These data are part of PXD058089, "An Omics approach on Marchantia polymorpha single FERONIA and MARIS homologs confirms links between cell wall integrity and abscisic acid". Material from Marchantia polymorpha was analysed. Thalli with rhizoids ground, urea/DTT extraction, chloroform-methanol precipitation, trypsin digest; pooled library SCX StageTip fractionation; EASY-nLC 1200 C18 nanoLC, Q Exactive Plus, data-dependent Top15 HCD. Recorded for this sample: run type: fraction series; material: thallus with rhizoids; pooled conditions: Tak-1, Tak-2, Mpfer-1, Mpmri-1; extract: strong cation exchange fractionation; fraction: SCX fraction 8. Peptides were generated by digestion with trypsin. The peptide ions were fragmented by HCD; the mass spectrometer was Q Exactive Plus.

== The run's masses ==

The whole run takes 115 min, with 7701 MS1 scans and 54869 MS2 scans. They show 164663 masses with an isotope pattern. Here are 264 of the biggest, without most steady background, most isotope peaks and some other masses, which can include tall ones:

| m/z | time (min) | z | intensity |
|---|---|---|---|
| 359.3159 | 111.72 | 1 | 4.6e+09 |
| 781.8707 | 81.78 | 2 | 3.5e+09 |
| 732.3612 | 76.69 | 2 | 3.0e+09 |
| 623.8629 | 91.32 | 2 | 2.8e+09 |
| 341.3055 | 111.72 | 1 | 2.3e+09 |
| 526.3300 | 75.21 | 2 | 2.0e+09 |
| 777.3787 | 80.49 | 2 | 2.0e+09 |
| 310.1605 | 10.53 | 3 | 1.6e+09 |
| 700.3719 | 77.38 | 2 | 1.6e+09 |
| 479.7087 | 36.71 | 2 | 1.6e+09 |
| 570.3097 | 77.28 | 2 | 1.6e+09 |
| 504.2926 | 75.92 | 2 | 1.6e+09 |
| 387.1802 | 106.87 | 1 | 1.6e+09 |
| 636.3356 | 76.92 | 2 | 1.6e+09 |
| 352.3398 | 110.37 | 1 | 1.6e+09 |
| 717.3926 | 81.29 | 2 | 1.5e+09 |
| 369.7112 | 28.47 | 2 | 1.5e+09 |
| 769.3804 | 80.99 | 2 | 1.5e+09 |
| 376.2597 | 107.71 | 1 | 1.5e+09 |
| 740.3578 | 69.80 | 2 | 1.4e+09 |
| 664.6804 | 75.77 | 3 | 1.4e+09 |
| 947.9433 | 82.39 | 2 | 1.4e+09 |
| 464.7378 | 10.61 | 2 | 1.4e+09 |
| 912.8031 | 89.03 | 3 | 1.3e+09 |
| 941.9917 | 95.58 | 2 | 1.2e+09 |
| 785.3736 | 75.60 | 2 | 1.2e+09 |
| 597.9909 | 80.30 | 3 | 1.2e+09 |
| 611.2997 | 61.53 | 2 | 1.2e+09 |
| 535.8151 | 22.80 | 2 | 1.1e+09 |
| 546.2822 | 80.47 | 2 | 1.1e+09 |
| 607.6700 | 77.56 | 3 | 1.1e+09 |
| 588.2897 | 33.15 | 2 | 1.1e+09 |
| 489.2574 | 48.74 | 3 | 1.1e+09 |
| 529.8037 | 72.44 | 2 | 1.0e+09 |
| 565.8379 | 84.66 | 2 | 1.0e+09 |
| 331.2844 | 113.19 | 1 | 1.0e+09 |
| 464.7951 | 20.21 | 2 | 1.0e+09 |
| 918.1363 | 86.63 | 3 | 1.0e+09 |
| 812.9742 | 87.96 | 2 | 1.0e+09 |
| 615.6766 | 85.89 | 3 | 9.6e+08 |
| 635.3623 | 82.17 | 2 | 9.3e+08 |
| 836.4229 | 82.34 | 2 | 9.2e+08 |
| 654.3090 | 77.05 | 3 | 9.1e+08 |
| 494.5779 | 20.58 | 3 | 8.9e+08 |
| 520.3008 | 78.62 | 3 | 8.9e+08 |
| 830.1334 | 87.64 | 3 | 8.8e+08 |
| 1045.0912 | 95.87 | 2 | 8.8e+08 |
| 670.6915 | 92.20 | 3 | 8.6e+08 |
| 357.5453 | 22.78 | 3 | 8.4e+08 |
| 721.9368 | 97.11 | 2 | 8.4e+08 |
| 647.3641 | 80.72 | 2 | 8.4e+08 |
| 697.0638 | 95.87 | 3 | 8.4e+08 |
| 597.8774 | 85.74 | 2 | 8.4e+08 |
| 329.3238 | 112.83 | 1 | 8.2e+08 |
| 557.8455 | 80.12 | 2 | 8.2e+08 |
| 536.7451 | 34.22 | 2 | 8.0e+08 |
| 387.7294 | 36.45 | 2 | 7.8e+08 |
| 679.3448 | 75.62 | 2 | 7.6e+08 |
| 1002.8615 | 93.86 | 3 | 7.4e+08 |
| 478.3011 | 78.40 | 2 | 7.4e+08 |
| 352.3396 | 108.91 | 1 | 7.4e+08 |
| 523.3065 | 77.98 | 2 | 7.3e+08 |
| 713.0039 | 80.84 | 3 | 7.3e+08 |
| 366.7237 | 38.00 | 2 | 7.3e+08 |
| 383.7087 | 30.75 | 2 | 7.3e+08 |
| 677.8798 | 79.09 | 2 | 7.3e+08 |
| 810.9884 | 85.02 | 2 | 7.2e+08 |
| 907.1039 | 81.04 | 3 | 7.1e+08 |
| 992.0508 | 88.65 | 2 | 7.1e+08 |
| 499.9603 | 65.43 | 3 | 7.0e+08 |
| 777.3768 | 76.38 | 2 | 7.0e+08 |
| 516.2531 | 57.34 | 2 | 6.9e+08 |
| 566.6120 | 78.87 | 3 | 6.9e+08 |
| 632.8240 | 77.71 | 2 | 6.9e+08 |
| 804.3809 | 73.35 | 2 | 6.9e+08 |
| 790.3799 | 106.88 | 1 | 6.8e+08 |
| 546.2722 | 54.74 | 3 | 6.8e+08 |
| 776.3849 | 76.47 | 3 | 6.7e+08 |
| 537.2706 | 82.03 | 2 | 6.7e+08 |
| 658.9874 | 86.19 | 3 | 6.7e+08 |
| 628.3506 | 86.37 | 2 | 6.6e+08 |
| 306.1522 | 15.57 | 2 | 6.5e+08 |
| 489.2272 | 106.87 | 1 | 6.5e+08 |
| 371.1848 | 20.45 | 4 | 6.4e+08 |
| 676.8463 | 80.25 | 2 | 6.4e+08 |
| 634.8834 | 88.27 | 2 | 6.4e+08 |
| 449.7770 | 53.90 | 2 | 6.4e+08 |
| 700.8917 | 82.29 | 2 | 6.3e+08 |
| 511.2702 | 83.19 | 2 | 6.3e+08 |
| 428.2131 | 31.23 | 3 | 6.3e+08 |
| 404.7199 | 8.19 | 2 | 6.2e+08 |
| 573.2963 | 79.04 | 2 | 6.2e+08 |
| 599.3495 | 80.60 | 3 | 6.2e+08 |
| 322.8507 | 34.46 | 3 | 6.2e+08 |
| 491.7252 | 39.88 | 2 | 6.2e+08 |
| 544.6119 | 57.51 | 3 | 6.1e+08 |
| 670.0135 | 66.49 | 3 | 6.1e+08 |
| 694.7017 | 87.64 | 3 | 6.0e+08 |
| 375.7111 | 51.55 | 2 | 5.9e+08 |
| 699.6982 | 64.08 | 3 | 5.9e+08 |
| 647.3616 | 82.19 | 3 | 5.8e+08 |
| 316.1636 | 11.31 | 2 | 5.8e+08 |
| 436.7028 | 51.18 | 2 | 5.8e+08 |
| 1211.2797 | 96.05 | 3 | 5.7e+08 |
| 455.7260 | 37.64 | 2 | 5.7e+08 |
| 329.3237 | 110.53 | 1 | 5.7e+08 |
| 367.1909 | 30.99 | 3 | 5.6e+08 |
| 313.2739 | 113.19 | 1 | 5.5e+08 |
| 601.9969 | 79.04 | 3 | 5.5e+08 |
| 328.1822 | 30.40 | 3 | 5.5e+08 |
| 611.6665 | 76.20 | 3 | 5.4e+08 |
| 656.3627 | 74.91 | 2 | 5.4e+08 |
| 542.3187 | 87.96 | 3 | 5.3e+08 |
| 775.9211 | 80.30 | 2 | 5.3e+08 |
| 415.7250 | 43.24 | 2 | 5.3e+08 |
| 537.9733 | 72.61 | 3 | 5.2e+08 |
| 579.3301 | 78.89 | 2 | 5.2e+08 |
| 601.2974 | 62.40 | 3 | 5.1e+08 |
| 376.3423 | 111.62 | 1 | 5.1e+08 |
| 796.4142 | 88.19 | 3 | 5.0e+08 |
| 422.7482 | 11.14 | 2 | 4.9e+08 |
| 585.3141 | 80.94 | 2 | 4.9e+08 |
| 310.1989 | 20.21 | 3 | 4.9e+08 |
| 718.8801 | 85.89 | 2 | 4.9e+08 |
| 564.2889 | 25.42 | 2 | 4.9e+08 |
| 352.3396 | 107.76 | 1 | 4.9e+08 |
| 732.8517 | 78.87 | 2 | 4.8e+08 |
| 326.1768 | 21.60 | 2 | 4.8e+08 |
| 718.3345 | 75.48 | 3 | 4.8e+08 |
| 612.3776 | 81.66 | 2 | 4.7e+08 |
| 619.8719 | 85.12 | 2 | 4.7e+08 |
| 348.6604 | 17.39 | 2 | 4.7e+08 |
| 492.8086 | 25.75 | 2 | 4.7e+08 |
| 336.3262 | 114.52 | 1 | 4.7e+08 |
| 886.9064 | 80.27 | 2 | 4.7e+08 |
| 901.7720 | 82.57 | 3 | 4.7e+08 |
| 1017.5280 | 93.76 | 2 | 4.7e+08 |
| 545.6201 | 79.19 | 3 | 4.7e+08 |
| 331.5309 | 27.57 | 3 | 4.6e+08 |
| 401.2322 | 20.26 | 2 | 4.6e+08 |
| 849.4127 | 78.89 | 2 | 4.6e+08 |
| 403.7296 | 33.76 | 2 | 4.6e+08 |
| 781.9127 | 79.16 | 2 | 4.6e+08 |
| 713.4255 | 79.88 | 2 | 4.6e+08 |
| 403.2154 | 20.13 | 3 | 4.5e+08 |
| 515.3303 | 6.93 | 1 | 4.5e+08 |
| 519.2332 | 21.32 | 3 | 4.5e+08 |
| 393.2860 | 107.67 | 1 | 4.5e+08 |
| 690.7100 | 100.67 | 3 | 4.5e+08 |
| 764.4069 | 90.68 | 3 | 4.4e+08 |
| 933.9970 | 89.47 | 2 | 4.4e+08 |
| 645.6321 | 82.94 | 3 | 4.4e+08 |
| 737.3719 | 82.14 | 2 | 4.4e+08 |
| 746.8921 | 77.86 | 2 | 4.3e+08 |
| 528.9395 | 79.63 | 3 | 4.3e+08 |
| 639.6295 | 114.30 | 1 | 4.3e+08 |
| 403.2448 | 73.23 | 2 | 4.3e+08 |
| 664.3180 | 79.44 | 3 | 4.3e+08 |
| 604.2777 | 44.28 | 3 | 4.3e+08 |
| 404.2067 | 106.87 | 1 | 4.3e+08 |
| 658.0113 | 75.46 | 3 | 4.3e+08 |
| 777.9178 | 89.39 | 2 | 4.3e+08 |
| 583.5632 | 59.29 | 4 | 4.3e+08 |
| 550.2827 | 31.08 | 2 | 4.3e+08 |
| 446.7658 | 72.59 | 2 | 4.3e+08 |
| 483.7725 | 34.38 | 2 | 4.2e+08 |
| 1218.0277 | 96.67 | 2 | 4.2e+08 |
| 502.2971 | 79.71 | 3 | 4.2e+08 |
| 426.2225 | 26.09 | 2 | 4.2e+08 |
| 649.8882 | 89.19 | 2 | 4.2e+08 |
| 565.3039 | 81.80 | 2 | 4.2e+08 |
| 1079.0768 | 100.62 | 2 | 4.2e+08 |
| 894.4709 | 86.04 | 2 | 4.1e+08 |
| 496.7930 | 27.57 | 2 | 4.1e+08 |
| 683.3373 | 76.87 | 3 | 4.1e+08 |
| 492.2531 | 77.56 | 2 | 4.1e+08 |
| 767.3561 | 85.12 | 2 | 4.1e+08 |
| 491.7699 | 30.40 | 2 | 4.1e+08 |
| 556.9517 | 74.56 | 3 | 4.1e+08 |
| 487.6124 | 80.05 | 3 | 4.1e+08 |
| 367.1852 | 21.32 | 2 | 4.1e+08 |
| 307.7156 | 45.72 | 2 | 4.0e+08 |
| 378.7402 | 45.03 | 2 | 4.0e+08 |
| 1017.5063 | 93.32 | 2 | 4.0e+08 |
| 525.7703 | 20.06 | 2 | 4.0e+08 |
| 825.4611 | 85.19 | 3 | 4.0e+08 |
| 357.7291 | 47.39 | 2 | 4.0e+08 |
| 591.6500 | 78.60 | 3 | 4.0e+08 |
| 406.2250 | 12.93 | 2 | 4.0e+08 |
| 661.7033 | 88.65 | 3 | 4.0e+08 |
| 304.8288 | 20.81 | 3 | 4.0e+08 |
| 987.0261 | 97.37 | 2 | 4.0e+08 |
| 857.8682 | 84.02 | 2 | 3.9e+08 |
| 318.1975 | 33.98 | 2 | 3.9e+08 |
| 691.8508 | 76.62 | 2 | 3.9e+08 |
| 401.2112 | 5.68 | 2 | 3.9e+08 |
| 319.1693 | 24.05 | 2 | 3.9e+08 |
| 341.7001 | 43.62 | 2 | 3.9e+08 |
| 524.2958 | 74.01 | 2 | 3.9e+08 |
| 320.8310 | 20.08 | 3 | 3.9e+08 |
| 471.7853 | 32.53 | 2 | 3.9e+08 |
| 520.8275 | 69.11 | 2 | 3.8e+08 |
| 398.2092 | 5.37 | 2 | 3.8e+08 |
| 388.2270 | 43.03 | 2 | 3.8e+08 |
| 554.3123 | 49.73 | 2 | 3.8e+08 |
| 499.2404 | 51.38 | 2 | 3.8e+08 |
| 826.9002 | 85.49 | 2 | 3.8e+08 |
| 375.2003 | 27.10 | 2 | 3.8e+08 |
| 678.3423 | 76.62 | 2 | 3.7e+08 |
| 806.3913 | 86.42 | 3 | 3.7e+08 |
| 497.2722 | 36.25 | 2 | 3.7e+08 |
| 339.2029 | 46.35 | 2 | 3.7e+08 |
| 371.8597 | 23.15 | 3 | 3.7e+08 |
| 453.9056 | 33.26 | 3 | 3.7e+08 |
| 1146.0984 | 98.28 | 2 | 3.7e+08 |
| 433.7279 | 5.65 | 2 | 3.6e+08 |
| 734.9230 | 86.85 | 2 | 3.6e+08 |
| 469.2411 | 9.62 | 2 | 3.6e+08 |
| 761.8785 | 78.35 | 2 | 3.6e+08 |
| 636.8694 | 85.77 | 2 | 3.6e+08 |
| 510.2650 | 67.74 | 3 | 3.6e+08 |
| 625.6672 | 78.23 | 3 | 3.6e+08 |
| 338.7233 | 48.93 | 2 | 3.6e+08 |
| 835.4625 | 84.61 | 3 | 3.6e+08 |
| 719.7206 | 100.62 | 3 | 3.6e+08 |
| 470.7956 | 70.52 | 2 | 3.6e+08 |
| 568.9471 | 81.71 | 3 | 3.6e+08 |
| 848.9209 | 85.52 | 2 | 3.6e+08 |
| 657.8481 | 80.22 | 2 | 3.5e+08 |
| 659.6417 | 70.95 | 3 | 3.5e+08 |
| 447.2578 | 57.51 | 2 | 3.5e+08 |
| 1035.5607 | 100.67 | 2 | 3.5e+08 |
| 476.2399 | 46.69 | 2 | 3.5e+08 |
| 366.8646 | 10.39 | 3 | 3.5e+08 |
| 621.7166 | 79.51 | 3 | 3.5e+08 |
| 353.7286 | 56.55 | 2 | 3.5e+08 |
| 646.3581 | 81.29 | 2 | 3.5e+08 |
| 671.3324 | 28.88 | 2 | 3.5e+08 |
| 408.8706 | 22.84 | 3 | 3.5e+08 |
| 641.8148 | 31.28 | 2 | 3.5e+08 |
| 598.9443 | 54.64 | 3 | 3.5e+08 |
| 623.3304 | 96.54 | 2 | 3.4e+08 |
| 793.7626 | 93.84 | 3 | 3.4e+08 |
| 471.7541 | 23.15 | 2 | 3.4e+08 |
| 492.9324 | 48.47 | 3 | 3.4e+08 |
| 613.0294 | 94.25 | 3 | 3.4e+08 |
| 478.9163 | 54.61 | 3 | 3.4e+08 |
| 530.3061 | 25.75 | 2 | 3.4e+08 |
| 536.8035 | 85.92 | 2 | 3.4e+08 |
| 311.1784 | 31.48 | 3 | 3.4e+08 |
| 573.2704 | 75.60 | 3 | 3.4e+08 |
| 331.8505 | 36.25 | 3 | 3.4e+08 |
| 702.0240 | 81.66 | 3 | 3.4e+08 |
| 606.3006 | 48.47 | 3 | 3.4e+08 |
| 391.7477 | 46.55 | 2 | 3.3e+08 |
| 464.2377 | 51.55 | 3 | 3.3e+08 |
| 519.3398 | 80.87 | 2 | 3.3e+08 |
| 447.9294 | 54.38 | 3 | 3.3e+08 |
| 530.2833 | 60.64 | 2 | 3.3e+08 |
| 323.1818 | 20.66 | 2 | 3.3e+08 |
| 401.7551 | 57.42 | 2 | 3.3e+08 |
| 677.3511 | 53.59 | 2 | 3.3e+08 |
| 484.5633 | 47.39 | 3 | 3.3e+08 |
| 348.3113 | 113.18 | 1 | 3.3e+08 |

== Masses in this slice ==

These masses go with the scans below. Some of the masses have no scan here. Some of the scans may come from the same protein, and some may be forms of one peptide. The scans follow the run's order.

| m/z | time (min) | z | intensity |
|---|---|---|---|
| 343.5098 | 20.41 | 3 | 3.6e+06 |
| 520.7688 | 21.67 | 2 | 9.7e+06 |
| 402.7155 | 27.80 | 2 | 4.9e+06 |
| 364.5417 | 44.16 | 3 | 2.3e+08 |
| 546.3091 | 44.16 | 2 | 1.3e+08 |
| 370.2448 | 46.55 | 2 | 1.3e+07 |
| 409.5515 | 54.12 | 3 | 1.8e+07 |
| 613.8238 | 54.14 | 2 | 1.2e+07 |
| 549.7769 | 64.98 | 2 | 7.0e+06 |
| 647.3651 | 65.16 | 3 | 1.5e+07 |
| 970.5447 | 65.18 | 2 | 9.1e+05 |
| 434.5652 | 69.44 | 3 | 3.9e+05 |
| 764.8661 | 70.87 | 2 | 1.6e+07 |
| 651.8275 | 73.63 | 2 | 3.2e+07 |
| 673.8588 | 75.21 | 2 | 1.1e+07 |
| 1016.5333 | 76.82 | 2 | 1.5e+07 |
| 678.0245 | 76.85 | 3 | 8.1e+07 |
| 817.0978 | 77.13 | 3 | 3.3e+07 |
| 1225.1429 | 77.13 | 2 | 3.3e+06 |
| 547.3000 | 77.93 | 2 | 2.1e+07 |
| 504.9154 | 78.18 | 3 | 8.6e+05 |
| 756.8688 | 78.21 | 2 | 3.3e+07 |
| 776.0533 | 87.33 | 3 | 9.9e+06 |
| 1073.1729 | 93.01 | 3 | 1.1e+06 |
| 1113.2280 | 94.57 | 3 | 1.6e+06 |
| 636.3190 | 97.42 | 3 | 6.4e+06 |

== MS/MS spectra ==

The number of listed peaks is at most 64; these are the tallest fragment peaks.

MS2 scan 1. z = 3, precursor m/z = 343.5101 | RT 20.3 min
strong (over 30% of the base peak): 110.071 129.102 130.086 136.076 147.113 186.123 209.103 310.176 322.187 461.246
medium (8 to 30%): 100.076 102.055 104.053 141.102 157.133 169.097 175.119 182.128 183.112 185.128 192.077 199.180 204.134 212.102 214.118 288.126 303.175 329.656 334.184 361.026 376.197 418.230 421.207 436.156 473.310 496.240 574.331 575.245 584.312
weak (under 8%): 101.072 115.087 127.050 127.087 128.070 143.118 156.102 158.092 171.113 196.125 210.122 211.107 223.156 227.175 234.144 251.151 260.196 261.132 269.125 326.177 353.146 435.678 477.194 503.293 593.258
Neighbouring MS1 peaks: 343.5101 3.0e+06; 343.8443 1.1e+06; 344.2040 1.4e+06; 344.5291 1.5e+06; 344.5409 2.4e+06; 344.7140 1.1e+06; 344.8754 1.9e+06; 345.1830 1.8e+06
Annotated peaks: 147.113 = y1 | 310.176 = y2 | 496.240 = y4 | 209.103 = b2 | 322.187 = b3 | 210.122 = b4 2+ | 129.102 = y1-H2O | 130.086 = y1-NH3 | 421.207 = y3-H2O | 211.107 = y3-H2O 2+ | 593.258 = y5-NH3 | 269.125 = int. PNG | 102.055 = E immonium | 110.071 = H immonium | 136.076 = Y immonium
Call: AHIPNGEYK
How sure: 0.99
Source protein: soluble epoxide hydrolase (AXG93_146s1290, A0A176W9H0)

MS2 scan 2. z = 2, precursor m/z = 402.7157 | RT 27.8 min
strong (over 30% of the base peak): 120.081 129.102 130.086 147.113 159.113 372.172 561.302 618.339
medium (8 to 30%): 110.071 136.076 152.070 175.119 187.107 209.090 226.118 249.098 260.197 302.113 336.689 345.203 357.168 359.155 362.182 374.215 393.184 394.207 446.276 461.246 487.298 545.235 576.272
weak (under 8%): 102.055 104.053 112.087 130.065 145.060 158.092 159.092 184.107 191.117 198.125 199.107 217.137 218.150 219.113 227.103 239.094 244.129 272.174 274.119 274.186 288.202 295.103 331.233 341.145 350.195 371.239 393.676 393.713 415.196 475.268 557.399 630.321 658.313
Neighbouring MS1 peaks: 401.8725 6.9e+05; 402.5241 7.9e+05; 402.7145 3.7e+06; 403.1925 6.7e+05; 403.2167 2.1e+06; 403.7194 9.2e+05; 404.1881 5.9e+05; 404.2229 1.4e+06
Annotated peaks: none made
Call: no confident match

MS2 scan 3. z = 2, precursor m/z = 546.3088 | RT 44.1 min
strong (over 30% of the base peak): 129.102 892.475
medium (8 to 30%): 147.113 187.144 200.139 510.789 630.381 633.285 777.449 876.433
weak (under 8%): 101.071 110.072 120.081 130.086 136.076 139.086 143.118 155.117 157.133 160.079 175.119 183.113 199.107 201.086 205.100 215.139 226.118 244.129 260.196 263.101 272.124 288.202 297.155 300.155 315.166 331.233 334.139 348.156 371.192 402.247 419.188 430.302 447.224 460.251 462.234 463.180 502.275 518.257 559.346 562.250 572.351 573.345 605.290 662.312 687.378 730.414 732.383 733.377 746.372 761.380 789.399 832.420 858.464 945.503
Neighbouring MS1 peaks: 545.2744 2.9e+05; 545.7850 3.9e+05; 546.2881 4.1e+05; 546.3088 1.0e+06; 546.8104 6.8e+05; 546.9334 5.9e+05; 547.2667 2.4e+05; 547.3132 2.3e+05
Annotated peaks: 147.113 = y1 | 260.196 = y2 | 331.233 = y3 | 430.302 = y4 | 559.346 = y5 | 630.381 = y6 | 777.449 = y7 | 892.475 = y8 | 510.789 = y9 2+ | 200.139 = b2 | 315.166 = b3 | 462.234 = b4 | 662.312 = b6 | 761.380 = b7 | 832.420 = b8 | 945.503 = b9 | 129.102 = y1-H2O | 130.086 = y1-NH3 | 502.275 = y9-NH3 2+ | 183.113 = b2-NH3 | 297.155 = b3-H2O | 201.086 = int. AE | 244.129 = int. KD | 263.101 = int. DF | 300.155 = int. AEV | 334.139 = int. DFA | 348.156 = int. FAE | 371.192 = int. AEVA | 447.224 = int. FAEV | 463.180 = int. DFAE | 120.081 = F immonium
Call: AKDFAEVAIK
How sure: 0.99
Source protein: Uncharacterized protein (Mp_7g04100, A0AAF6BVZ3)

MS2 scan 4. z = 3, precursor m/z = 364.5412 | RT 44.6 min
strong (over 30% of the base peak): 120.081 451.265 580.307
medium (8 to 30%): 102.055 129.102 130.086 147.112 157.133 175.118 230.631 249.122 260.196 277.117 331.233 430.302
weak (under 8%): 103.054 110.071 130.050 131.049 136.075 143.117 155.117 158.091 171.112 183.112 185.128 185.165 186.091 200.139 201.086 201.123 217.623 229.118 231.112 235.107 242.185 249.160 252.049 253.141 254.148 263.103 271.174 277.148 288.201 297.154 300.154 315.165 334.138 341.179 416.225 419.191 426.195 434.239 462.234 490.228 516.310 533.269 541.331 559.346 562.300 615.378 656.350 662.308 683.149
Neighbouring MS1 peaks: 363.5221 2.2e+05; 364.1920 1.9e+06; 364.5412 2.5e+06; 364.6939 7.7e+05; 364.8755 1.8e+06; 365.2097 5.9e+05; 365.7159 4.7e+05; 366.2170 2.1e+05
The same neutral mass as scan 3, at another charge. Shared peaks include scan 3's b3, b4, b6, y1, y2, y3, y4 and y5.
Annotated peaks: 147.112 = y1 | 260.196 = y2 | 331.233 = y3 | 430.302 = y4 | 559.346 = y5 | 200.139 = b2 | 315.165 = b3 | 462.234 = b4 | 533.269 = b5 | 662.308 = b6 | 129.102 = y1-H2O | 130.086 = y1-NH3 | 242.185 = y2-H2O | 541.331 = y5-H2O | 183.112 = b2-NH3 | 297.154 = b3-H2O | 434.239 = a4 | 143.117 = int. VA-CO | 157.133 = int. AI-CO | 171.112 = int. VA | 185.128 = int. AI | 201.086 = int. AE | 201.123 = int. EV-CO | 229.118 = int. EV | 235.107 = int. DF-CO | 263.103 = int. DF | 300.154 = int. AEV | 334.138 = int. DFA | 102.055 = E immonium | 120.081 = F immonium
Call: AKDFAEVAIK
How sure: 0.99
Source protein: Uncharacterized protein (Mp_7g04100, A0AAF6BVZ3)

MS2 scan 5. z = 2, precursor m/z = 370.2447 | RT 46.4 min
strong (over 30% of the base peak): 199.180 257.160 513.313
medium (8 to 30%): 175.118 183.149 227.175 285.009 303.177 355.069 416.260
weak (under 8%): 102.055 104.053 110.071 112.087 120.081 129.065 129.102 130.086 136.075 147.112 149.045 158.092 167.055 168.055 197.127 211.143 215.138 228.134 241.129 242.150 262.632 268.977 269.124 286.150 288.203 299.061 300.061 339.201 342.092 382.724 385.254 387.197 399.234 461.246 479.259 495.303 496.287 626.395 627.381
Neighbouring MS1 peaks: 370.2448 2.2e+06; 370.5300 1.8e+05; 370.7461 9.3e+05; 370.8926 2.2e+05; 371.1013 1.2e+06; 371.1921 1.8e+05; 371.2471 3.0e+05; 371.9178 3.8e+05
Annotated peaks: none made
Call: unknown

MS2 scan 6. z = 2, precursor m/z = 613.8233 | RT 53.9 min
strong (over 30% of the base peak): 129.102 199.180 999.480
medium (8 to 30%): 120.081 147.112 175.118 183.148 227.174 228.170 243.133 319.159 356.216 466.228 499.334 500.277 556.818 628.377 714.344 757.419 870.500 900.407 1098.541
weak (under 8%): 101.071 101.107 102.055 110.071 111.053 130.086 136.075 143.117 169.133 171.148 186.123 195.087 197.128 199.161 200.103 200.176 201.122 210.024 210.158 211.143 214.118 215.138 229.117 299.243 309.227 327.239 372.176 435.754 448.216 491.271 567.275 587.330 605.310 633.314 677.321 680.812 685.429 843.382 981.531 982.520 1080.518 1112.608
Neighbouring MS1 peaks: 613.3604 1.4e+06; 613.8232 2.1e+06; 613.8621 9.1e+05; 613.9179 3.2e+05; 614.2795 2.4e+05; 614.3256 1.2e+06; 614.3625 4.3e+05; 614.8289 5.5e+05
Annotated peaks: 147.112 = y1 | 319.159 = y3 | 466.228 = y4 | 567.275 = y5 | 714.344 = y6 | 843.382 = y7 | 900.407 = y8 | 999.480 = y9 | 1098.541 = y10 | 228.170 = b2 | 327.239 = b3 | 129.102 = y1-H2O | 130.086 = y1-NH3 | 448.216 = y4-H2O | 210.158 = b2-H2O | 211.143 = b2-NH3 | 309.227 = b3-H2O | 101.107 = a1 | 200.176 = a2 | 299.243 = a3 | 605.310 = parent-NH3 2+ | 102.055 = E immonium | 120.081 = F immonium
Call: KVVGEFTFGDK
How sure: 0.99
Source protein: Uncharacterized protein (Mp_7g04100, A0AAF6BVZ3)
Apparently also in the isolation window: ILELEEPVKR, 2+, precursor 613.36. Ions: 175.118 = y1 | 227.174 = b2 | 356.216 = b3 | 499.334 = y4 | 628.377 = y5 | 757.419 = y6 | 870.500 = y7

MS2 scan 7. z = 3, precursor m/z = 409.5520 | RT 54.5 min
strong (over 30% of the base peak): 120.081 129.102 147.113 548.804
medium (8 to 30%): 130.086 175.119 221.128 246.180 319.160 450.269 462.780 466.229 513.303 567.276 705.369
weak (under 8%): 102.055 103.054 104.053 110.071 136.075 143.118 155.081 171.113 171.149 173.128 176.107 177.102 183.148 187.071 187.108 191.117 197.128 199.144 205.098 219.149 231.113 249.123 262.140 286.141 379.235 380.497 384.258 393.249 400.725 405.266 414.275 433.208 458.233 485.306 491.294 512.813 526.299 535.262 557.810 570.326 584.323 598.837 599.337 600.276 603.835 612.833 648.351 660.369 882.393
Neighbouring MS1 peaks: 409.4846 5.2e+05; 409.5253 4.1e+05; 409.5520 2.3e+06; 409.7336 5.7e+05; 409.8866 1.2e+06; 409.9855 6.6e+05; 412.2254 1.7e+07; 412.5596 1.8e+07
The same neutral mass as scan 6, at another charge. Shared peaks include that scan's y1, y3, y4 and y5.
Annotated peaks: 147.113 = y1 | 262.140 = y2 | 319.160 = y3 | 466.229 = y4 | 567.276 = y5 | 384.258 = b4 | 513.303 = b5 | 660.369 = b6 | 129.102 = y1-H2O | 130.086 = y1-NH3 | 882.393 = y8-H2O | 485.306 = a5 | 171.149 = int. VV-CO | 177.102 = int. FG-CO | 187.071 = int. GE | 199.144 = int. VV | 205.098 = int. FG | 221.128 = int. FT-CO | 231.113 = int. FT-H2O | 249.123 = int. FT | 286.141 = int. VGE | 433.208 = int. VGEF | 102.055 = E immonium | 120.081 = F immonium
Call: KVVGEFTFGDK
How sure: 0.99
Source protein: Uncharacterized protein (Mp_7g04100, A0AAF6BVZ3)

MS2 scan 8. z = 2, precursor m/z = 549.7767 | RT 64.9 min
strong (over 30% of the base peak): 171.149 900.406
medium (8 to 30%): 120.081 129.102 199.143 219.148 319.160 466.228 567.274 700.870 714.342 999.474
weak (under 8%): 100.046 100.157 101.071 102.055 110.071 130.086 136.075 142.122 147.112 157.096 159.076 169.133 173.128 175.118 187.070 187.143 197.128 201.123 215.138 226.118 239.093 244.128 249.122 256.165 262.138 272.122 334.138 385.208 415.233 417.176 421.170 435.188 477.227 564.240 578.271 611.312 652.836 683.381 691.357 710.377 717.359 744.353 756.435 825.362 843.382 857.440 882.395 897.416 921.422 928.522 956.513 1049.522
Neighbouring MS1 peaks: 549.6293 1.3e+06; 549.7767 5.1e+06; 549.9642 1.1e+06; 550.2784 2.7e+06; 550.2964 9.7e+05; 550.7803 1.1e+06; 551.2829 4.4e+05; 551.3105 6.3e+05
Relative to scan 6, the neutral mass is about 128.09 Da lighter. The peaks in common include that scan's y1, y3, y4, y5, y6, y7, y8 and y9. Moved by the same mass: that scan's b3 to 199.143 (b2 here).
Annotated peaks: 147.112 = y1 | 262.138 = y2 | 319.160 = y3 | 466.228 = y4 | 567.274 = y5 | 714.342 = y6 | 843.382 = y7 | 900.406 = y8 | 999.474 = y9 | 199.143 = b2 | 256.165 = b3 | 385.208 = b4 | 129.102 = y1-H2O | 130.086 = y1-NH3 | 244.128 = y2-H2O | 882.395 = y8-H2O | 171.149 = a2 | 157.096 = int. VG | 159.076 = int. GE-CO | 187.070 = int. GE | 249.122 = int. FT | 334.138 = int. GEF | 421.170 = int. TFGD | 435.188 = int. GEFT | 102.055 = E immonium | 120.081 = F immonium
Call: VVGEFTFGDK
How sure: 0.99
Source protein: Uncharacterized protein (Mp_7g04100, A0AAF6BVZ3)

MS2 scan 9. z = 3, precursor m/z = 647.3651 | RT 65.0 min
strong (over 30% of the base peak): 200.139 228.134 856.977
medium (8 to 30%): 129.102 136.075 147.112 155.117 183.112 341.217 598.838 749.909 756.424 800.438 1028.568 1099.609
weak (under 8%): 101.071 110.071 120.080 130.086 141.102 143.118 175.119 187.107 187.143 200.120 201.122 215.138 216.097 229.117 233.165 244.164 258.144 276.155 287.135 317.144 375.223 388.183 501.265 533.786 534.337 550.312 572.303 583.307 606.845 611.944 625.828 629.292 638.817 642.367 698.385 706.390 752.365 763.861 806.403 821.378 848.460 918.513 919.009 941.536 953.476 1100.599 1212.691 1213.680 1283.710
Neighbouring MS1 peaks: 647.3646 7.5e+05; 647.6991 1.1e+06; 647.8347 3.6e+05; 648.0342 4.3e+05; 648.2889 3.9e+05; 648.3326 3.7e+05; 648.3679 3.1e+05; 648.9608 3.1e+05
Annotated peaks: 147.112 = y1 | 276.155 = y2 | 375.223 = y3 | 756.424 = y7 | 941.536 = y9 | 1028.568 = y10 | 1099.609 = y11 | 550.312 = y11 2+ | 1212.691 = y12 | 606.845 = y12 2+ | 642.367 = y13 2+ | 706.390 = y14 2+ | 749.909 = y15 2+ | 800.438 = y16 2+ | 856.977 = y17 2+ | 228.134 = b2 | 341.217 = b3 | 129.102 = y1-H2O | 130.086 = y1-NH3 | 258.144 = y2-H2O | 848.460 = y17-NH3 2+ | 200.139 = a2 | 187.143 = int. LT-CO | 201.122 = int. VE-CO | 215.138 = int. LT | 216.097 = int. SQ | 229.117 = int. VE | 287.135 = int. SQA | 317.144 = int. TSQ | 388.183 = int. TSQA | 101.071 = Q immonium
Call: NILTSQALASGKPANVVEK
How sure: 0.99
Source protein: Elongation factor Ts, mitochondrial (EFTS, A0A176VFG1)

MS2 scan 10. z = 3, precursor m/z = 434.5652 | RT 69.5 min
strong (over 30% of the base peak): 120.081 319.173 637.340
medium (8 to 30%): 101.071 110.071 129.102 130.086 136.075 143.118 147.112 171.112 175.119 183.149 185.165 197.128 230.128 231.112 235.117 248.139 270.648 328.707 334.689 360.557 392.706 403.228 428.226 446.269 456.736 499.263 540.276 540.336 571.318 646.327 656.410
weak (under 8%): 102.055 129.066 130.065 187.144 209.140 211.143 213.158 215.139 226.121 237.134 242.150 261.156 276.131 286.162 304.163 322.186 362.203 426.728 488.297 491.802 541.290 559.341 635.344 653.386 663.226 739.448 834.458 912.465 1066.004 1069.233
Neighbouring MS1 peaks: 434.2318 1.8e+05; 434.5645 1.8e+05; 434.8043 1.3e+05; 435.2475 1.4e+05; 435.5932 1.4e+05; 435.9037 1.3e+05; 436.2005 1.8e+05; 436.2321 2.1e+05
Annotated peaks: 175.119 = y1 | 304.163 = y2 | 403.228 = y3 | 270.648 = y4 2+ | 637.340 = y5 | 319.173 = y5 2+ | 392.706 = y6 2+ | 428.226 = y7 2+ | 912.465 = y8 | 456.736 = y8 2+ | 276.131 = b2 | 499.263 = b9 2+ | 646.327 = b6-H2O | 101.071 = a1 | 248.139 = a2 | 129.066 = int. GA | 143.118 = int. LG-CO | 171.112 = int. LG | 209.140 = int. HV-CO | 235.117 = int. PH | 237.134 = int. HV | 242.150 = int. LGA | 102.055 = E immonium | 110.071 = H immonium | 120.081 = F immonium
Call: QFLGAFPHVER as its M+1 isotope
How sure: 0.99
Source protein: Uncharacterized protein (Mp_7g04100, A0AAF6BVZ3)

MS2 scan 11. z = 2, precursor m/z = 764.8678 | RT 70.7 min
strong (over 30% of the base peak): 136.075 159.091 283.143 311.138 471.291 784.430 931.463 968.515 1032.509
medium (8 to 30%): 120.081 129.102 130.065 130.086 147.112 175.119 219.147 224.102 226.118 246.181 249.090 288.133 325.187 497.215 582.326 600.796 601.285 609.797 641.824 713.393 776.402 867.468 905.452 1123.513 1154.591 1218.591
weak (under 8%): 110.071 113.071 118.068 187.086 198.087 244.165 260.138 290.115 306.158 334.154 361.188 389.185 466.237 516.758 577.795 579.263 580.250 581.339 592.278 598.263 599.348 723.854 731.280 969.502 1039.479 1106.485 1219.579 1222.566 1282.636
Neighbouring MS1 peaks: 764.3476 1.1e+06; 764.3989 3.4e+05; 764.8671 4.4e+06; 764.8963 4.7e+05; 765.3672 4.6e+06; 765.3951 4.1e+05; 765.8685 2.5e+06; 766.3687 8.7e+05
Annotated peaks: 147.112 = y1 | 246.181 = y2 | 471.291 = y4 | 599.348 = y5 | 713.393 = y6 | 784.430 = y7 | 931.463 = y8 | 466.237 = y8 2+ | 1032.509 = y9 | 516.758 = y9 2+ | 1218.591 = y10 | 609.797 = y10 2+ | 311.138 = b2 | 497.215 = b3 | 598.263 = b4 | 129.102 = y1-H2O | 130.086 = y1-NH3 | 582.326 = y5-NH3 | 867.468 = y8-CH4SO | 968.515 = y9-CH4SO | 1154.591 = y10-CH4SO | 577.795 = y10-CH4SO 2+ | 600.796 = y10-H2O 2+ | 601.285 = y10-NH3 2+ | 580.250 = b4-H2O | 283.143 = a2 | 226.118 = int. QP | 249.090 = int. TM[+15.9949] | 260.138 = int. WT-CO | 288.133 = int. WT | 306.158 = int. FW-CO | 325.187 = int. PQV | 334.154 = int. FW | 120.081 = F immonium | 136.075 = Y immonium | 159.091 = W immonium
Call: YFWTM[+15.9949]ANQPQVK
How sure: 0.99
Source protein: Uncharacterized protein (Mp_7g04100, A0AAF6BVZ3)

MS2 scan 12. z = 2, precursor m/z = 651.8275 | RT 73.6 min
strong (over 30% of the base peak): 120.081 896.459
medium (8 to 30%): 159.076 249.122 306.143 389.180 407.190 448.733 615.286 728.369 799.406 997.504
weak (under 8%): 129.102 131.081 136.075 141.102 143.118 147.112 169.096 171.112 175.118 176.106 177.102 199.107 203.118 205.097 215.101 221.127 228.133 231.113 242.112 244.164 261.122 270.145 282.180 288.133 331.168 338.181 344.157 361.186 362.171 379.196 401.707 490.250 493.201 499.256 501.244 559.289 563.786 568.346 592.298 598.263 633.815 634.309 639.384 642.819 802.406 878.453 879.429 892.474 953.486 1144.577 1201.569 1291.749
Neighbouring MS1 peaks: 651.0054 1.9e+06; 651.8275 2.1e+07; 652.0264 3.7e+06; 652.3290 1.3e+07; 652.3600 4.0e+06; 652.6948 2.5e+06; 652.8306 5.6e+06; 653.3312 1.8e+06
Annotated peaks: 175.118 = y1 | 338.181 = y2 | 501.244 = y3 | 615.286 = y4 | 728.369 = y5 | 799.406 = y6 | 896.459 = y7 | 448.733 = y7 2+ | 997.504 = y8 | 499.256 = y8 2+ | 1144.577 = y9 | 159.076 = b2 | 306.143 = b3 | 407.190 = b4 | 802.406 = b8 | 598.263 = y4-NH3 | 879.429 = y7-NH3 | 490.250 = y8-H2O 2+ | 563.786 = y9-H2O 2+ | 592.298 = y10-H2O 2+ | 288.133 = b3-H2O | 389.180 = b4-H2O | 131.081 = a2 | 379.196 = a4 | 642.819 = parent-H2O 2+ | 141.102 = int. PA-CO | 169.096 = int. PA | 171.112 = int. TP-CO | 177.102 = int. GF-CO | 199.107 = int. TP | 205.097 = int. GF | 221.127 = int. FT-CO | 228.133 = int. LN | 231.113 = int. FT-H2O | 249.122 = int. FT | 270.145 = int. TPA | 282.180 = int. PAL | 559.289 = int. PALNY | 120.081 = F immonium | 136.075 = Y immonium
Call: TGFTPALNYYR
How sure: 0.99
Source protein: soluble epoxide hydrolase (AXG93_146s1290, A0A176W9H0)

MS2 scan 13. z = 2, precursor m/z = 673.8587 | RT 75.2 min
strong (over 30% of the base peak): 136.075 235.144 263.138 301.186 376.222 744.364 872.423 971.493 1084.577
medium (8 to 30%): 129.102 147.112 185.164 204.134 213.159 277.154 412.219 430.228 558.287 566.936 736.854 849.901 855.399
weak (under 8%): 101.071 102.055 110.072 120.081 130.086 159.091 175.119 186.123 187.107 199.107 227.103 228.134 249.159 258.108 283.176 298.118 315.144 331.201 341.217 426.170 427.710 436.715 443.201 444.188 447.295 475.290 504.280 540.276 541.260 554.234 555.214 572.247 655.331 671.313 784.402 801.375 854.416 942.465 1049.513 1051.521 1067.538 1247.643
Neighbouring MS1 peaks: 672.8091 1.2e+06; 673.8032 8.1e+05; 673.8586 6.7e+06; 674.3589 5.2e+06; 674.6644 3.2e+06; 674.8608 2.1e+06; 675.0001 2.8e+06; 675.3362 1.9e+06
Annotated peaks: 147.112 = y1 | 204.134 = y2 | 301.186 = y3 | 430.228 = y4 | 558.287 = y5 | 744.364 = y6 | 872.423 = y7 | 436.715 = y7 2+ | 971.493 = y8 | 1084.577 = y9 | 1247.643 = y10 | 263.138 = b2 | 376.222 = b3 | 475.290 = b4 | 129.102 = y1-H2O | 130.086 = y1-NH3 | 186.123 = y2-H2O | 187.107 = y2-NH3 | 283.176 = y3-H2O | 412.219 = y4-H2O | 540.276 = y5-H2O | 541.260 = y5-NH3 | 854.416 = y7-H2O | 855.399 = y7-NH3 | 427.710 = y7-H2O 2+ | 235.144 = a2 | 447.295 = a4 | 185.164 = int. LV-CO | 199.107 = int. EP-CO | 213.159 = int. LV | 227.103 = int. EP | 228.134 = int. VQ | 249.159 = int. YL-CO | 258.108 = int. QE | 277.154 = int. YL | 315.144 = int. QW | 341.217 = int. LVQ | 443.201 = int. QWQ | 444.188 = int. WQE | 504.280 = int. YLVQ | 572.247 = int. QWQE | 101.071 = Q immonium | 102.055 = E immonium | 136.075 = Y immonium | 159.091 = W immonium
Call: VYLVQWQEPGK
How sure: 0.99
Source protein: soluble epoxide hydrolase (AXG93_146s1290, A0A176W9H0)

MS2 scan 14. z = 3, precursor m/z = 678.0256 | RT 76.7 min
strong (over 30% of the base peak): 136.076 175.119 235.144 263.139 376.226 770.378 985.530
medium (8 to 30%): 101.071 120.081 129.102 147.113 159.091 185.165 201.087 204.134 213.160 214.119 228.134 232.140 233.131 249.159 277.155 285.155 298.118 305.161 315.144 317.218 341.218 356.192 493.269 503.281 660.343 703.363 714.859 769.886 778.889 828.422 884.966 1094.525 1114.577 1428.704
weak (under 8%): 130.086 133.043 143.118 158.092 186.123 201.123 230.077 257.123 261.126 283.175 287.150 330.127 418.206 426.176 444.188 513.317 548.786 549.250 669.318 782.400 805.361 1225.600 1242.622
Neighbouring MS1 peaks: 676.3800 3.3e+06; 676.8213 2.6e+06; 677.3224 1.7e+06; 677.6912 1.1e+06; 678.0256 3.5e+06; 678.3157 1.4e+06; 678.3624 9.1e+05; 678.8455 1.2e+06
Annotated peaks: 147.113 = y1 | 204.134 = y2 | 317.218 = y3 | 503.281 = y5 | 703.363 = y7 | 985.530 = y10 | 493.269 = y10 2+ | 1114.577 = y11 | 1242.622 = y12 | 1428.704 = y13 | 714.859 = y13 2+ | 778.889 = y14 2+ | 828.422 = y15 2+ | 884.966 = y16 2+ | 263.139 = b2 | 376.226 = b3 | 129.102 = y1-H2O | 130.086 = y1-NH3 | 186.123 = y2-H2O | 548.786 = y11-H2O 2+ | 1225.600 = y12-NH3 | 769.886 = y14-H2O 2+ | 770.378 = y14-NH3 2+ | 235.144 = a2 | 185.165 = int. LV-CO | 201.087 = int. AE | 213.160 = int. LV | 228.134 = int. VQ | 249.159 = int. YL-CO | 277.155 = int. YL | 283.175 = int. PGK | 287.150 = int. QW-CO | 315.144 = int. QW | 341.218 = int. LVQ | 426.176 = int. WQE-H2O | 444.188 = int. WQE | 101.071 = Q immonium | 136.076 = Y immonium | 159.091 = W immonium
Call: VYLVQWQEPGKAEADLGK as its M+1 isotope
How sure: 0.99
Source protein: soluble epoxide hydrolase (AXG93_146s1290, A0A176W9H0)

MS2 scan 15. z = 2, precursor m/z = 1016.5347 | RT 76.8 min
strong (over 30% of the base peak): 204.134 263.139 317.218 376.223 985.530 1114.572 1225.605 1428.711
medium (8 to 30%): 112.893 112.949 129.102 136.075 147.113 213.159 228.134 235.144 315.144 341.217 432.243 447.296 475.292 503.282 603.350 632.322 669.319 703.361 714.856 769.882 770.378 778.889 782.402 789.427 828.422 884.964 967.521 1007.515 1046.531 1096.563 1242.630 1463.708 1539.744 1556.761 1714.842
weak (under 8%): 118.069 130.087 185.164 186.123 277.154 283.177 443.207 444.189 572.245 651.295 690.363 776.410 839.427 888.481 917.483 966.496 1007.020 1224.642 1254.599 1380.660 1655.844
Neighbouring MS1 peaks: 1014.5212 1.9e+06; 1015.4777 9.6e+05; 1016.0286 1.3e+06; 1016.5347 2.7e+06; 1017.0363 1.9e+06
Annotated peaks: 147.113 = y1 | 204.134 = y2 | 317.218 = y3 | 432.243 = y4 | 503.282 = y5 | 632.322 = y6 | 703.361 = y7 | 888.481 = y9 | 985.530 = y10 | 1114.572 = y11 | 1242.630 = y12 | 1428.711 = y13 | 714.856 = y13 2+ | 1556.761 = y14 | 778.889 = y14 2+ | 1655.844 = y15 | 828.422 = y15 2+ | 884.964 = y16 2+ | 966.496 = y17 2+ | 263.139 = b2 | 376.223 = b3 | 475.292 = b4 | 603.350 = b5 | 789.427 = b6 | 917.483 = b7 | 1046.531 = b8 | 1714.842 = b15 | 129.102 = y1-H2O | 130.087 = y1-NH3 | 186.123 = y2-H2O | 967.521 = y10-H2O | 1096.563 = y11-H2O | 1225.605 = y12-NH3 | 1539.744 = y14-NH3 | 769.882 = y14-H2O 2+ | 770.378 = y14-NH3 2+ | 235.144 = a2 | 447.296 = a4 | 1007.020 = parent-H2O 2+ | 1007.515 = parent-NH3 2+ | 185.164 = int. LV-CO | 213.159 = int. LV | 228.134 = int. VQ | 277.154 = int. YL | 283.177 = int. PGK | 315.144 = int. QW | 341.217 = int. LVQ | 444.189 = int. WQE | 572.245 = int. QWQE | 136.075 = Y immonium
Call: VYLVQWQEPGKAEADLGK as its M+1 isotope
How sure: 0.99
Source protein: soluble epoxide hydrolase (AXG93_146s1290, A0A176W9H0)

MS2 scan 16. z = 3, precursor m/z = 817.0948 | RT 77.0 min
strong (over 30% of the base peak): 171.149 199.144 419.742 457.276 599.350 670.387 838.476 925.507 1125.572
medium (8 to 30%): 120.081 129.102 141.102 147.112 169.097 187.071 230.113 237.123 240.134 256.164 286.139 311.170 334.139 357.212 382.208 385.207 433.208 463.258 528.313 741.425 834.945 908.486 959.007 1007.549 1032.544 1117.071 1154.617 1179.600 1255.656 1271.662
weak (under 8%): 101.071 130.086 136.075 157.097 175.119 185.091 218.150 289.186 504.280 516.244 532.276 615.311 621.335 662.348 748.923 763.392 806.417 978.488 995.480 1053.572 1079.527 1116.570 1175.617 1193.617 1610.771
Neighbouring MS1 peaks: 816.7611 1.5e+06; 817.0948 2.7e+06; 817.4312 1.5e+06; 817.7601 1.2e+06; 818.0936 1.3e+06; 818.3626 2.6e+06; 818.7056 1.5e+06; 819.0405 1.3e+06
Annotated peaks: 147.112 = y1 | 218.150 = y2 | 289.186 = y3 | 457.276 = y5 | 528.313 = y6 | 599.350 = y7 | 670.387 = y8 | 741.425 = y9 | 838.476 = y10 | 419.742 = y10 2+ | 925.507 = y11 | 463.258 = y11 2+ | 1053.572 = y12 | 1154.617 = y13 | 1255.656 = y14 | 748.923 = y16 2+ | 834.945 = y18 2+ | 908.486 = y19 2+ | 959.007 = y20 2+ | 1032.544 = y21 2+ | 1125.572 = y23 2+ | 199.144 = b2 | 256.164 = b3 | 385.207 = b4 | 532.276 = b5 | 1193.617 = b11 | 129.102 = y1-H2O | 130.086 = y1-NH3 | 1116.570 = y23-H2O 2+ | 615.311 = b6-H2O | 1175.617 = b11-H2O | 171.149 = a2 | 357.212 = a4 | 504.280 = a5 | 141.102 = int. PA-CO | 157.097 = int. VG | 169.097 = int. PA | 185.091 = int. SP | 187.071 = int. GE | 230.113 = int. TQ | 240.134 = int. PAA | 286.139 = int. VGE | 311.170 = int. PAAA | 334.139 = int. GEF | 382.208 = int. PAAAA | 433.208 = int. VGEF | 101.071 = Q immonium | 120.081 = F immonium | 1117.071 = y23-H2O 2+ 13C
Call: VVGEFTFGDKLTTQSPAAAAPAAAK as its M+1 isotope
How sure: 0.99
Source protein: Uncharacterized protein (Mp_7g04100, A0AAF6BVZ3)

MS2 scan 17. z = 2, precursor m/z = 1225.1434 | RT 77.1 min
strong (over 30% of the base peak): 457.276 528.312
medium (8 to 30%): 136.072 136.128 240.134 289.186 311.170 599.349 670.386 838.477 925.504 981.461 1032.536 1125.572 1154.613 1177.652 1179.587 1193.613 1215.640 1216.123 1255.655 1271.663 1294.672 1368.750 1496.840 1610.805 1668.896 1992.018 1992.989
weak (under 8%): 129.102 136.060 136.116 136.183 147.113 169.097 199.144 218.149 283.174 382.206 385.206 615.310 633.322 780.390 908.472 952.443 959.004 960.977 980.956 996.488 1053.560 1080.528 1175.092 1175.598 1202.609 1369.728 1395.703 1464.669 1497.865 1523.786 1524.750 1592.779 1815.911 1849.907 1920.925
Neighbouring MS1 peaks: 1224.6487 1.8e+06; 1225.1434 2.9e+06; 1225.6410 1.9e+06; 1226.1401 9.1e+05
Annotated peaks: 147.113 = y1 | 218.149 = y2 | 289.186 = y3 | 457.276 = y5 | 528.312 = y6 | 599.349 = y7 | 670.386 = y8 | 838.477 = y10 | 925.504 = y11 | 1053.560 = y12 | 1154.613 = y13 | 1255.655 = y14 | 1368.750 = y15 | 1496.840 = y16 | 1668.896 = y18 | 908.472 = y19 2+ | 959.004 = y20 2+ | 1032.536 = y21 2+ | 1125.572 = y23 2+ | 1175.092 = y24 2+ | 199.144 = b2 | 385.206 = b4 | 633.322 = b6 | 780.390 = b7 | 952.443 = b9 | 1080.528 = b10 | 1193.613 = b11 | 1294.672 = b12 | 1395.703 = b13 | 1523.786 = b14 | 1610.805 = b15 | 1849.907 = b18 | 960.977 = b19 2+ | 1992.018 = b20 | 996.488 = b20 2+ | 129.102 = y1-H2O | 615.310 = b6-H2O | 1175.598 = b11-H2O | 1592.779 = b15-H2O | 1215.640 = parent-H2O 2+ | 1216.123 = parent-NH3 2+ | 169.097 = int. PA | 240.134 = int. PAA | 311.170 = int. PAAA | 382.206 = int. PAAAA
Call: VVGEFTFGDKLTTQSPAAAAPAAAK as its M+1 isotope
How sure: 0.99
Source protein: Uncharacterized protein (Mp_7g04100, A0AAF6BVZ3)

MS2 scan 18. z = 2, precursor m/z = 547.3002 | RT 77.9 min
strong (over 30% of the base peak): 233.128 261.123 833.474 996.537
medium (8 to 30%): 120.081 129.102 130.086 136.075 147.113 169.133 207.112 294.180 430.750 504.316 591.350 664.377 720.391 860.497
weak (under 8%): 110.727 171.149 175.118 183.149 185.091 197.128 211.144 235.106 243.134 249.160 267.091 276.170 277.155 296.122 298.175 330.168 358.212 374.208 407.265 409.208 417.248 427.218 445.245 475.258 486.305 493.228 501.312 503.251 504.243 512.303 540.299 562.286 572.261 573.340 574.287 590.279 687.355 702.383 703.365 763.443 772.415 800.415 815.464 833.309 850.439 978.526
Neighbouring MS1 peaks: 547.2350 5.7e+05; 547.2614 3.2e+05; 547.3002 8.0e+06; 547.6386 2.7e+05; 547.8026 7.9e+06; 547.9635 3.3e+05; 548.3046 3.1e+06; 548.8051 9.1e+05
Annotated peaks: 147.113 = y1 | 294.180 = y2 | 407.265 = y3 | 504.316 = y4 | 591.350 = y5 | 720.391 = y6 | 833.474 = y7 | 996.537 = y8 | 261.123 = b2 | 374.208 = b3 | 503.251 = b4 | 590.279 = b5 | 800.415 = b7 | 129.102 = y1-H2O | 130.086 = y1-NH3 | 276.170 = y2-H2O | 277.155 = y2-NH3 | 486.305 = y4-H2O | 573.340 = y5-H2O | 702.383 = y6-H2O | 703.365 = y6-NH3 | 815.464 = y7-H2O | 978.526 = y8-H2O | 233.128 = a2 | 562.286 = a5 | 183.149 = int. PL-CO | 185.091 = int. SP | 211.144 = int. PL | 243.134 = int. LE | 298.175 = int. SPL | 330.168 = int. LES | 358.212 = int. PLF | 427.218 = int. LESP | 445.245 = int. SPLF | 493.228 = int. YLES | 120.081 = F immonium | 136.075 = Y immonium
Call: PYLESPLFK
How sure: 0.99
Source protein: soluble epoxide hydrolase (AXG93_146s1290, A0A176W9H0)

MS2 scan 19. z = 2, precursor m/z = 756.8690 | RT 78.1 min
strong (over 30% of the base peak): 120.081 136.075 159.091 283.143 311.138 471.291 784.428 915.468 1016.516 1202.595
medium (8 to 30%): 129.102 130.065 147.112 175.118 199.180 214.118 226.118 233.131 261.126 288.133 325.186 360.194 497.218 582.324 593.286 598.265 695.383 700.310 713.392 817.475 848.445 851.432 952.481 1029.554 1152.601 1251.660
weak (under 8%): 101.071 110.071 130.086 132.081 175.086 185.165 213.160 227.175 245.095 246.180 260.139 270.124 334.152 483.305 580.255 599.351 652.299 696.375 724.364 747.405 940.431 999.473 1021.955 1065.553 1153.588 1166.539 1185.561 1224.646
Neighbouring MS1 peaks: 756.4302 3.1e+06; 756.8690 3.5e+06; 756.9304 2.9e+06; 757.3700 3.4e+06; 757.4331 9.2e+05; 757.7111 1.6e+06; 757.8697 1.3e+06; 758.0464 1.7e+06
Relative to scan 11, the neutral mass is about 16.00 Da lighter. Recurring here: that scan's b3, b4, y1, y2, y4, y5, y6 and y7. Moved by the same mass: scan 11's y8 to 915.468, y9 to 1016.516, y10 to 1202.595.
Annotated peaks: 147.112 = y1 | 246.180 = y2 | 471.291 = y4 | 599.351 = y5 | 713.392 = y6 | 784.428 = y7 | 915.468 = y8 | 1016.516 = y9 | 1202.595 = y10 | 311.138 = b2 | 497.218 = b3 | 598.265 = b4 | 129.102 = y1-H2O | 130.086 = y1-NH3 | 582.324 = y5-NH3 | 1185.561 = y10-NH3 | 593.286 = y10-NH3 2+ | 580.255 = b4-H2O | 283.143 = a2 | 226.118 = int. QP | 260.139 = int. WT-CO | 270.124 = int. WT-H2O | 288.133 = int. WT | 325.186 = int. PQV | 334.152 = int. FW | 101.071 = Q immonium | 120.081 = F immonium | 136.075 = Y immonium | 159.091 = W immonium
Call: YFWTMANQPQVK
How sure: 0.99
Source protein: Uncharacterized protein (Mp_7g04100, A0AAF6BVZ3)
Apparently also in the isolation window: M[+15.9949]IVSITGATGFVGSR, 2+, precursor 756.40. Ions: 175.118 = y1 | 261.126 = b2 | 360.194 = b3 | 851.432 = y9 | 952.481 = y10 | 1152.601 = y12 | 1251.660 = y13

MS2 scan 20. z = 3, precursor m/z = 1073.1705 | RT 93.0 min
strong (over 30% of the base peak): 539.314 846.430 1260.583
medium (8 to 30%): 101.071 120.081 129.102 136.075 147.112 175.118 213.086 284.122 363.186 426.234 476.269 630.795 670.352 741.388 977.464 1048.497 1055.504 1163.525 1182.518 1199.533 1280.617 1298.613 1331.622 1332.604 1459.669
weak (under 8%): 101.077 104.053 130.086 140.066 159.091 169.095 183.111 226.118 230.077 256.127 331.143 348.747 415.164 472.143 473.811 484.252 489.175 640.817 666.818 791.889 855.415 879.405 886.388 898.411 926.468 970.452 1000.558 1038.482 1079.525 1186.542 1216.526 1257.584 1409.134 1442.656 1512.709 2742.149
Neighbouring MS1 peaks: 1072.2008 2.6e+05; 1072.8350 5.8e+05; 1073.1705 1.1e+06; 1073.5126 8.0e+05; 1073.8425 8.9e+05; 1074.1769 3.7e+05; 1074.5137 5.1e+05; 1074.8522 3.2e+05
Annotated peaks: 147.112 = y1 | 363.186 = y3 | 476.269 = y4 | 846.430 = y7 | 977.464 = y8 | 1048.497 = y9 | 1163.525 = y10 | 1260.583 = y11 | 630.795 = y11 2+ | 1331.622 = y12 | 1459.669 = y13 | 426.234 = b4 | 539.314 = b5 | 670.352 = b6 | 741.388 = b7 | 855.415 = b8 | 926.468 = b9 | 1055.504 = b10 | 1298.613 = b13 | 1512.709 = b15 | 129.102 = y1-H2O | 130.086 = y1-NH3 | 1442.656 = y13-NH3 | 1038.482 = b10-NH3 | 1182.518 = b12-NH3 | 1280.617 = b13-H2O | 169.095 = int. AP | 213.086 = int. PD | 226.118 = int. PQ | 230.077 = int. DN | 284.122 = int. APD | 331.143 = int. MQA | 415.164 = int. PDAM | 484.252 = int. PSWI | 489.175 = int. DNMQ | 101.071 = Q immonium | 104.053 = M immonium | 159.091 = W immonium
Call: SPQLLMANAEGSVVDNMQAPDAMPSWISEK as its M+1 isotope
How sure: 0.95
Source protein: soluble epoxide hydrolase (AXG93_146s1290, A0A176W9H0)

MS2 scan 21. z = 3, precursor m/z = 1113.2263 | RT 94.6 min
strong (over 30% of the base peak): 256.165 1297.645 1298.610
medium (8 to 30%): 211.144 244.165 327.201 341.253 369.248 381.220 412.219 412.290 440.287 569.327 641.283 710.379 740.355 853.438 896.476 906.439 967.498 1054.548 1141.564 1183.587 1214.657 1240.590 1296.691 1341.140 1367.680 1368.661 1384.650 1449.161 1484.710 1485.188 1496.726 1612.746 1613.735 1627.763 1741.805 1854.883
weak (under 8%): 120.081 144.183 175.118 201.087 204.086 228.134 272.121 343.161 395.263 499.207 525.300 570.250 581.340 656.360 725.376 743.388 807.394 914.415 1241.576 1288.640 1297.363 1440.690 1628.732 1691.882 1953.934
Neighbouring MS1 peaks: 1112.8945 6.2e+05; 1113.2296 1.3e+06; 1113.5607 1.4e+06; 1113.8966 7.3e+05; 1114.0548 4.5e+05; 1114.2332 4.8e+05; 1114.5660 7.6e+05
Annotated peaks: 244.165 = y2 | 381.220 = y3 | 581.340 = y5 | 710.379 = y6 | 896.476 = y8 | 1054.548 = y10 | 1183.587 = y11 | 1296.691 = y12 | 1141.564 = y22 2+ | 1297.645 = y26 2+ | 1341.140 = y27 2+ | 1384.650 = y28 2+ | 1484.710 = y30 2+ | 256.165 = b3 | 369.248 = b4 | 440.287 = b5 | 569.327 = b6 | 656.360 = b7 | 743.388 = b8 | 1241.576 = b14 | 740.355 = y14-NH3 2+ | 1240.590 = y25-NH3 2+ | 1288.640 = y26-H2O 2+ | 1440.690 = y29-NH3 2+ | 725.376 = b8-H2O | 1691.882 = b19-H2O | 341.253 = a4 | 412.290 = a5 | 201.087 = int. AE | 228.134 = int. IN | 272.121 = int. SSP | 327.201 = int. VIN
Call: AALLAESSPGSAGEAAVINMEALESASVELSHPK as its M+1 isotope
How sure: 0.90
Source protein: Elongation factor Ts, mitochondrial (EFTS, A0A176VFG1)

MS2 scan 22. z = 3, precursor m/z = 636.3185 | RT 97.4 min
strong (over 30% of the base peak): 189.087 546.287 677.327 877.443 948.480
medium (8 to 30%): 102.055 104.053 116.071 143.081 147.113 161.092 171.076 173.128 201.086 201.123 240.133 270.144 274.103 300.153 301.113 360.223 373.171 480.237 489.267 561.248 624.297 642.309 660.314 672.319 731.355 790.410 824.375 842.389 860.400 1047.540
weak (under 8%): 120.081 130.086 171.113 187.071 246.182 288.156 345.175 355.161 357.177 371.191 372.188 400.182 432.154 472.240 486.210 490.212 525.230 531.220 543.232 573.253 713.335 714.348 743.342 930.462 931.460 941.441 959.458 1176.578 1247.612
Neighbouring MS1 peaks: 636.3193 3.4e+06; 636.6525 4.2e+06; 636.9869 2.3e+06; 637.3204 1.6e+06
Annotated peaks: 147.113 = y1 | 246.182 = y2 | 360.223 = y3 | 489.267 = y4 | 546.287 = y5 | 677.327 = y6 | 790.410 = y7 | 877.443 = y8 | 948.480 = y9 | 1047.540 = y10 | 1176.578 = y11 | 1247.612 = y12 | 189.087 = b2 | 288.156 = b3 | 490.212 = b5 | 561.248 = b6 | 660.314 = b7 | 731.355 = b8 | 860.400 = b9 | 959.458 = b10 | 130.086 = y1-NH3 | 472.240 = y4-NH3 | 930.462 = y9-H2O | 931.460 = y9-NH3 | 171.076 = b2-H2O | 270.144 = b3-H2O | 357.177 = b4-H2O | 543.232 = b6-H2O | 642.309 = b7-H2O | 713.335 = b8-H2O | 842.389 = b9-H2O | 161.092 = a2 | 171.113 = int. AV | 173.128 = int. TV-CO | 187.071 = int. DA | 201.086 = int. AE | 201.123 = int. TV | 274.103 = int. SDA | 300.153 = int. VAE | 301.113 = int. GEN | 371.191 = int. AVAE | 373.171 = int. VSDA | 400.182 = int. GENV | 432.154 = int. MGEN | 102.055 = E immonium | 104.053 = M immonium
Call: STVSDAVAEVASIMGENVK
How sure: 0.99
Source protein: Elongation factor Ts, mitochondrial (EFTS, A0A176VFG1)

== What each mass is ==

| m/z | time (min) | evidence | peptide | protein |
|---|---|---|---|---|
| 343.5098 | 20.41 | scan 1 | AHIPNGEYK | soluble epoxide hydrolase (A0A176W9H0) |
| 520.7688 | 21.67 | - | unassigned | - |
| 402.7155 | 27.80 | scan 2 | unassigned | - |
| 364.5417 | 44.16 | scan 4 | AKDFAEVAIK | Uncharacterized protein (A0AAF6BVZ3) |
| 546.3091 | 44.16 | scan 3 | AKDFAEVAIK | Uncharacterized protein (A0AAF6BVZ3) |
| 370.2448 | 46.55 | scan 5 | unassigned | - |
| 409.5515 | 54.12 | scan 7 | KVVGEFTFGDK | Uncharacterized protein (A0AAF6BVZ3) |
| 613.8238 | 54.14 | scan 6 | KVVGEFTFGDK | Uncharacterized protein (A0AAF6BVZ3) |
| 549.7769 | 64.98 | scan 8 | VVGEFTFGDK | Uncharacterized protein (A0AAF6BVZ3) |
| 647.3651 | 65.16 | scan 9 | NILTSQALASGKPANVVEK | EFTS |
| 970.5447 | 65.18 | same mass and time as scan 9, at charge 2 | NILTSQALASGKPANVVEK | EFTS |
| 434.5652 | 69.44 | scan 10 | QFLGAFPHVER as its M+1 isotope | Uncharacterized protein (A0AAF6BVZ3) |
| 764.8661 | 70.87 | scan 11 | YFWTM[+15.9949]ANQPQVK | Uncharacterized protein (A0AAF6BVZ3) |
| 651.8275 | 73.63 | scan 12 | TGFTPALNYYR | soluble epoxide hydrolase (A0A176W9H0) |
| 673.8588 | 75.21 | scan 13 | VYLVQWQEPGK | soluble epoxide hydrolase (A0A176W9H0) |
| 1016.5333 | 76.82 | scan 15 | VYLVQWQEPGKAEADLGK as its M+1 isotope | soluble epoxide hydrolase (A0A176W9H0) |
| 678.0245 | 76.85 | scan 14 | VYLVQWQEPGKAEADLGK as its M+1 isotope | soluble epoxide hydrolase (A0A176W9H0) |
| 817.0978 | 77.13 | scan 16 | VVGEFTFGDKLTTQSPAAAAPAAAK as its M+1 isotope | Uncharacterized protein (A0AAF6BVZ3) |
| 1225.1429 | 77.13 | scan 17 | VVGEFTFGDKLTTQSPAAAAPAAAK as its M+1 isotope | Uncharacterized protein (A0AAF6BVZ3) |
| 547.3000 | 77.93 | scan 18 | PYLESPLFK | soluble epoxide hydrolase (A0A176W9H0) |
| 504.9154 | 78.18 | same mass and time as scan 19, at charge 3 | YFWTMANQPQVK | Uncharacterized protein (A0AAF6BVZ3) |
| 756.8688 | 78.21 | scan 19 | YFWTMANQPQVK | Uncharacterized protein (A0AAF6BVZ3) |
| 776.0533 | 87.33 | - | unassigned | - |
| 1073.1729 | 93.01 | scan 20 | SPQLLMANAEGSVVDNMQAPDAMPSWISEK as its M+1 isotope | soluble epoxide hydrolase (A0A176W9H0) |
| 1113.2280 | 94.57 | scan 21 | AALLAESSPGSAGEAAVINMEALESASVELSHPK as its M+1 isotope | EFTS |
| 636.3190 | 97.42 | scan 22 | STVSDAVAEVASIMGENVK | EFTS |

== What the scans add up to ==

- Scans 1, 12, 13, 14, 15, 18 and 20: 6 peptides of soluble epoxide hydrolase (AXG93_146s1290, A0A176W9H0). These scans cover residues 242-259, 273-302, 314-324 and 361-378 of its 406 residues.
- Scans 3, 4, 6, 7, 8, 10, 11, 16, 17 and 19: 6 peptides of Uncharacterized protein (Mp_7g04100, A0AAF6BVZ3). These scans cover residues 177-225 and 289-298 of its 423 residues.
- Scans 9, 21 and 22: 3 peptides of Elongation factor Ts, mitochondrial (EFTS, A0A176VFG1). These scans cover residues 138-171, 176-194 and 281-299 of its 372 residues.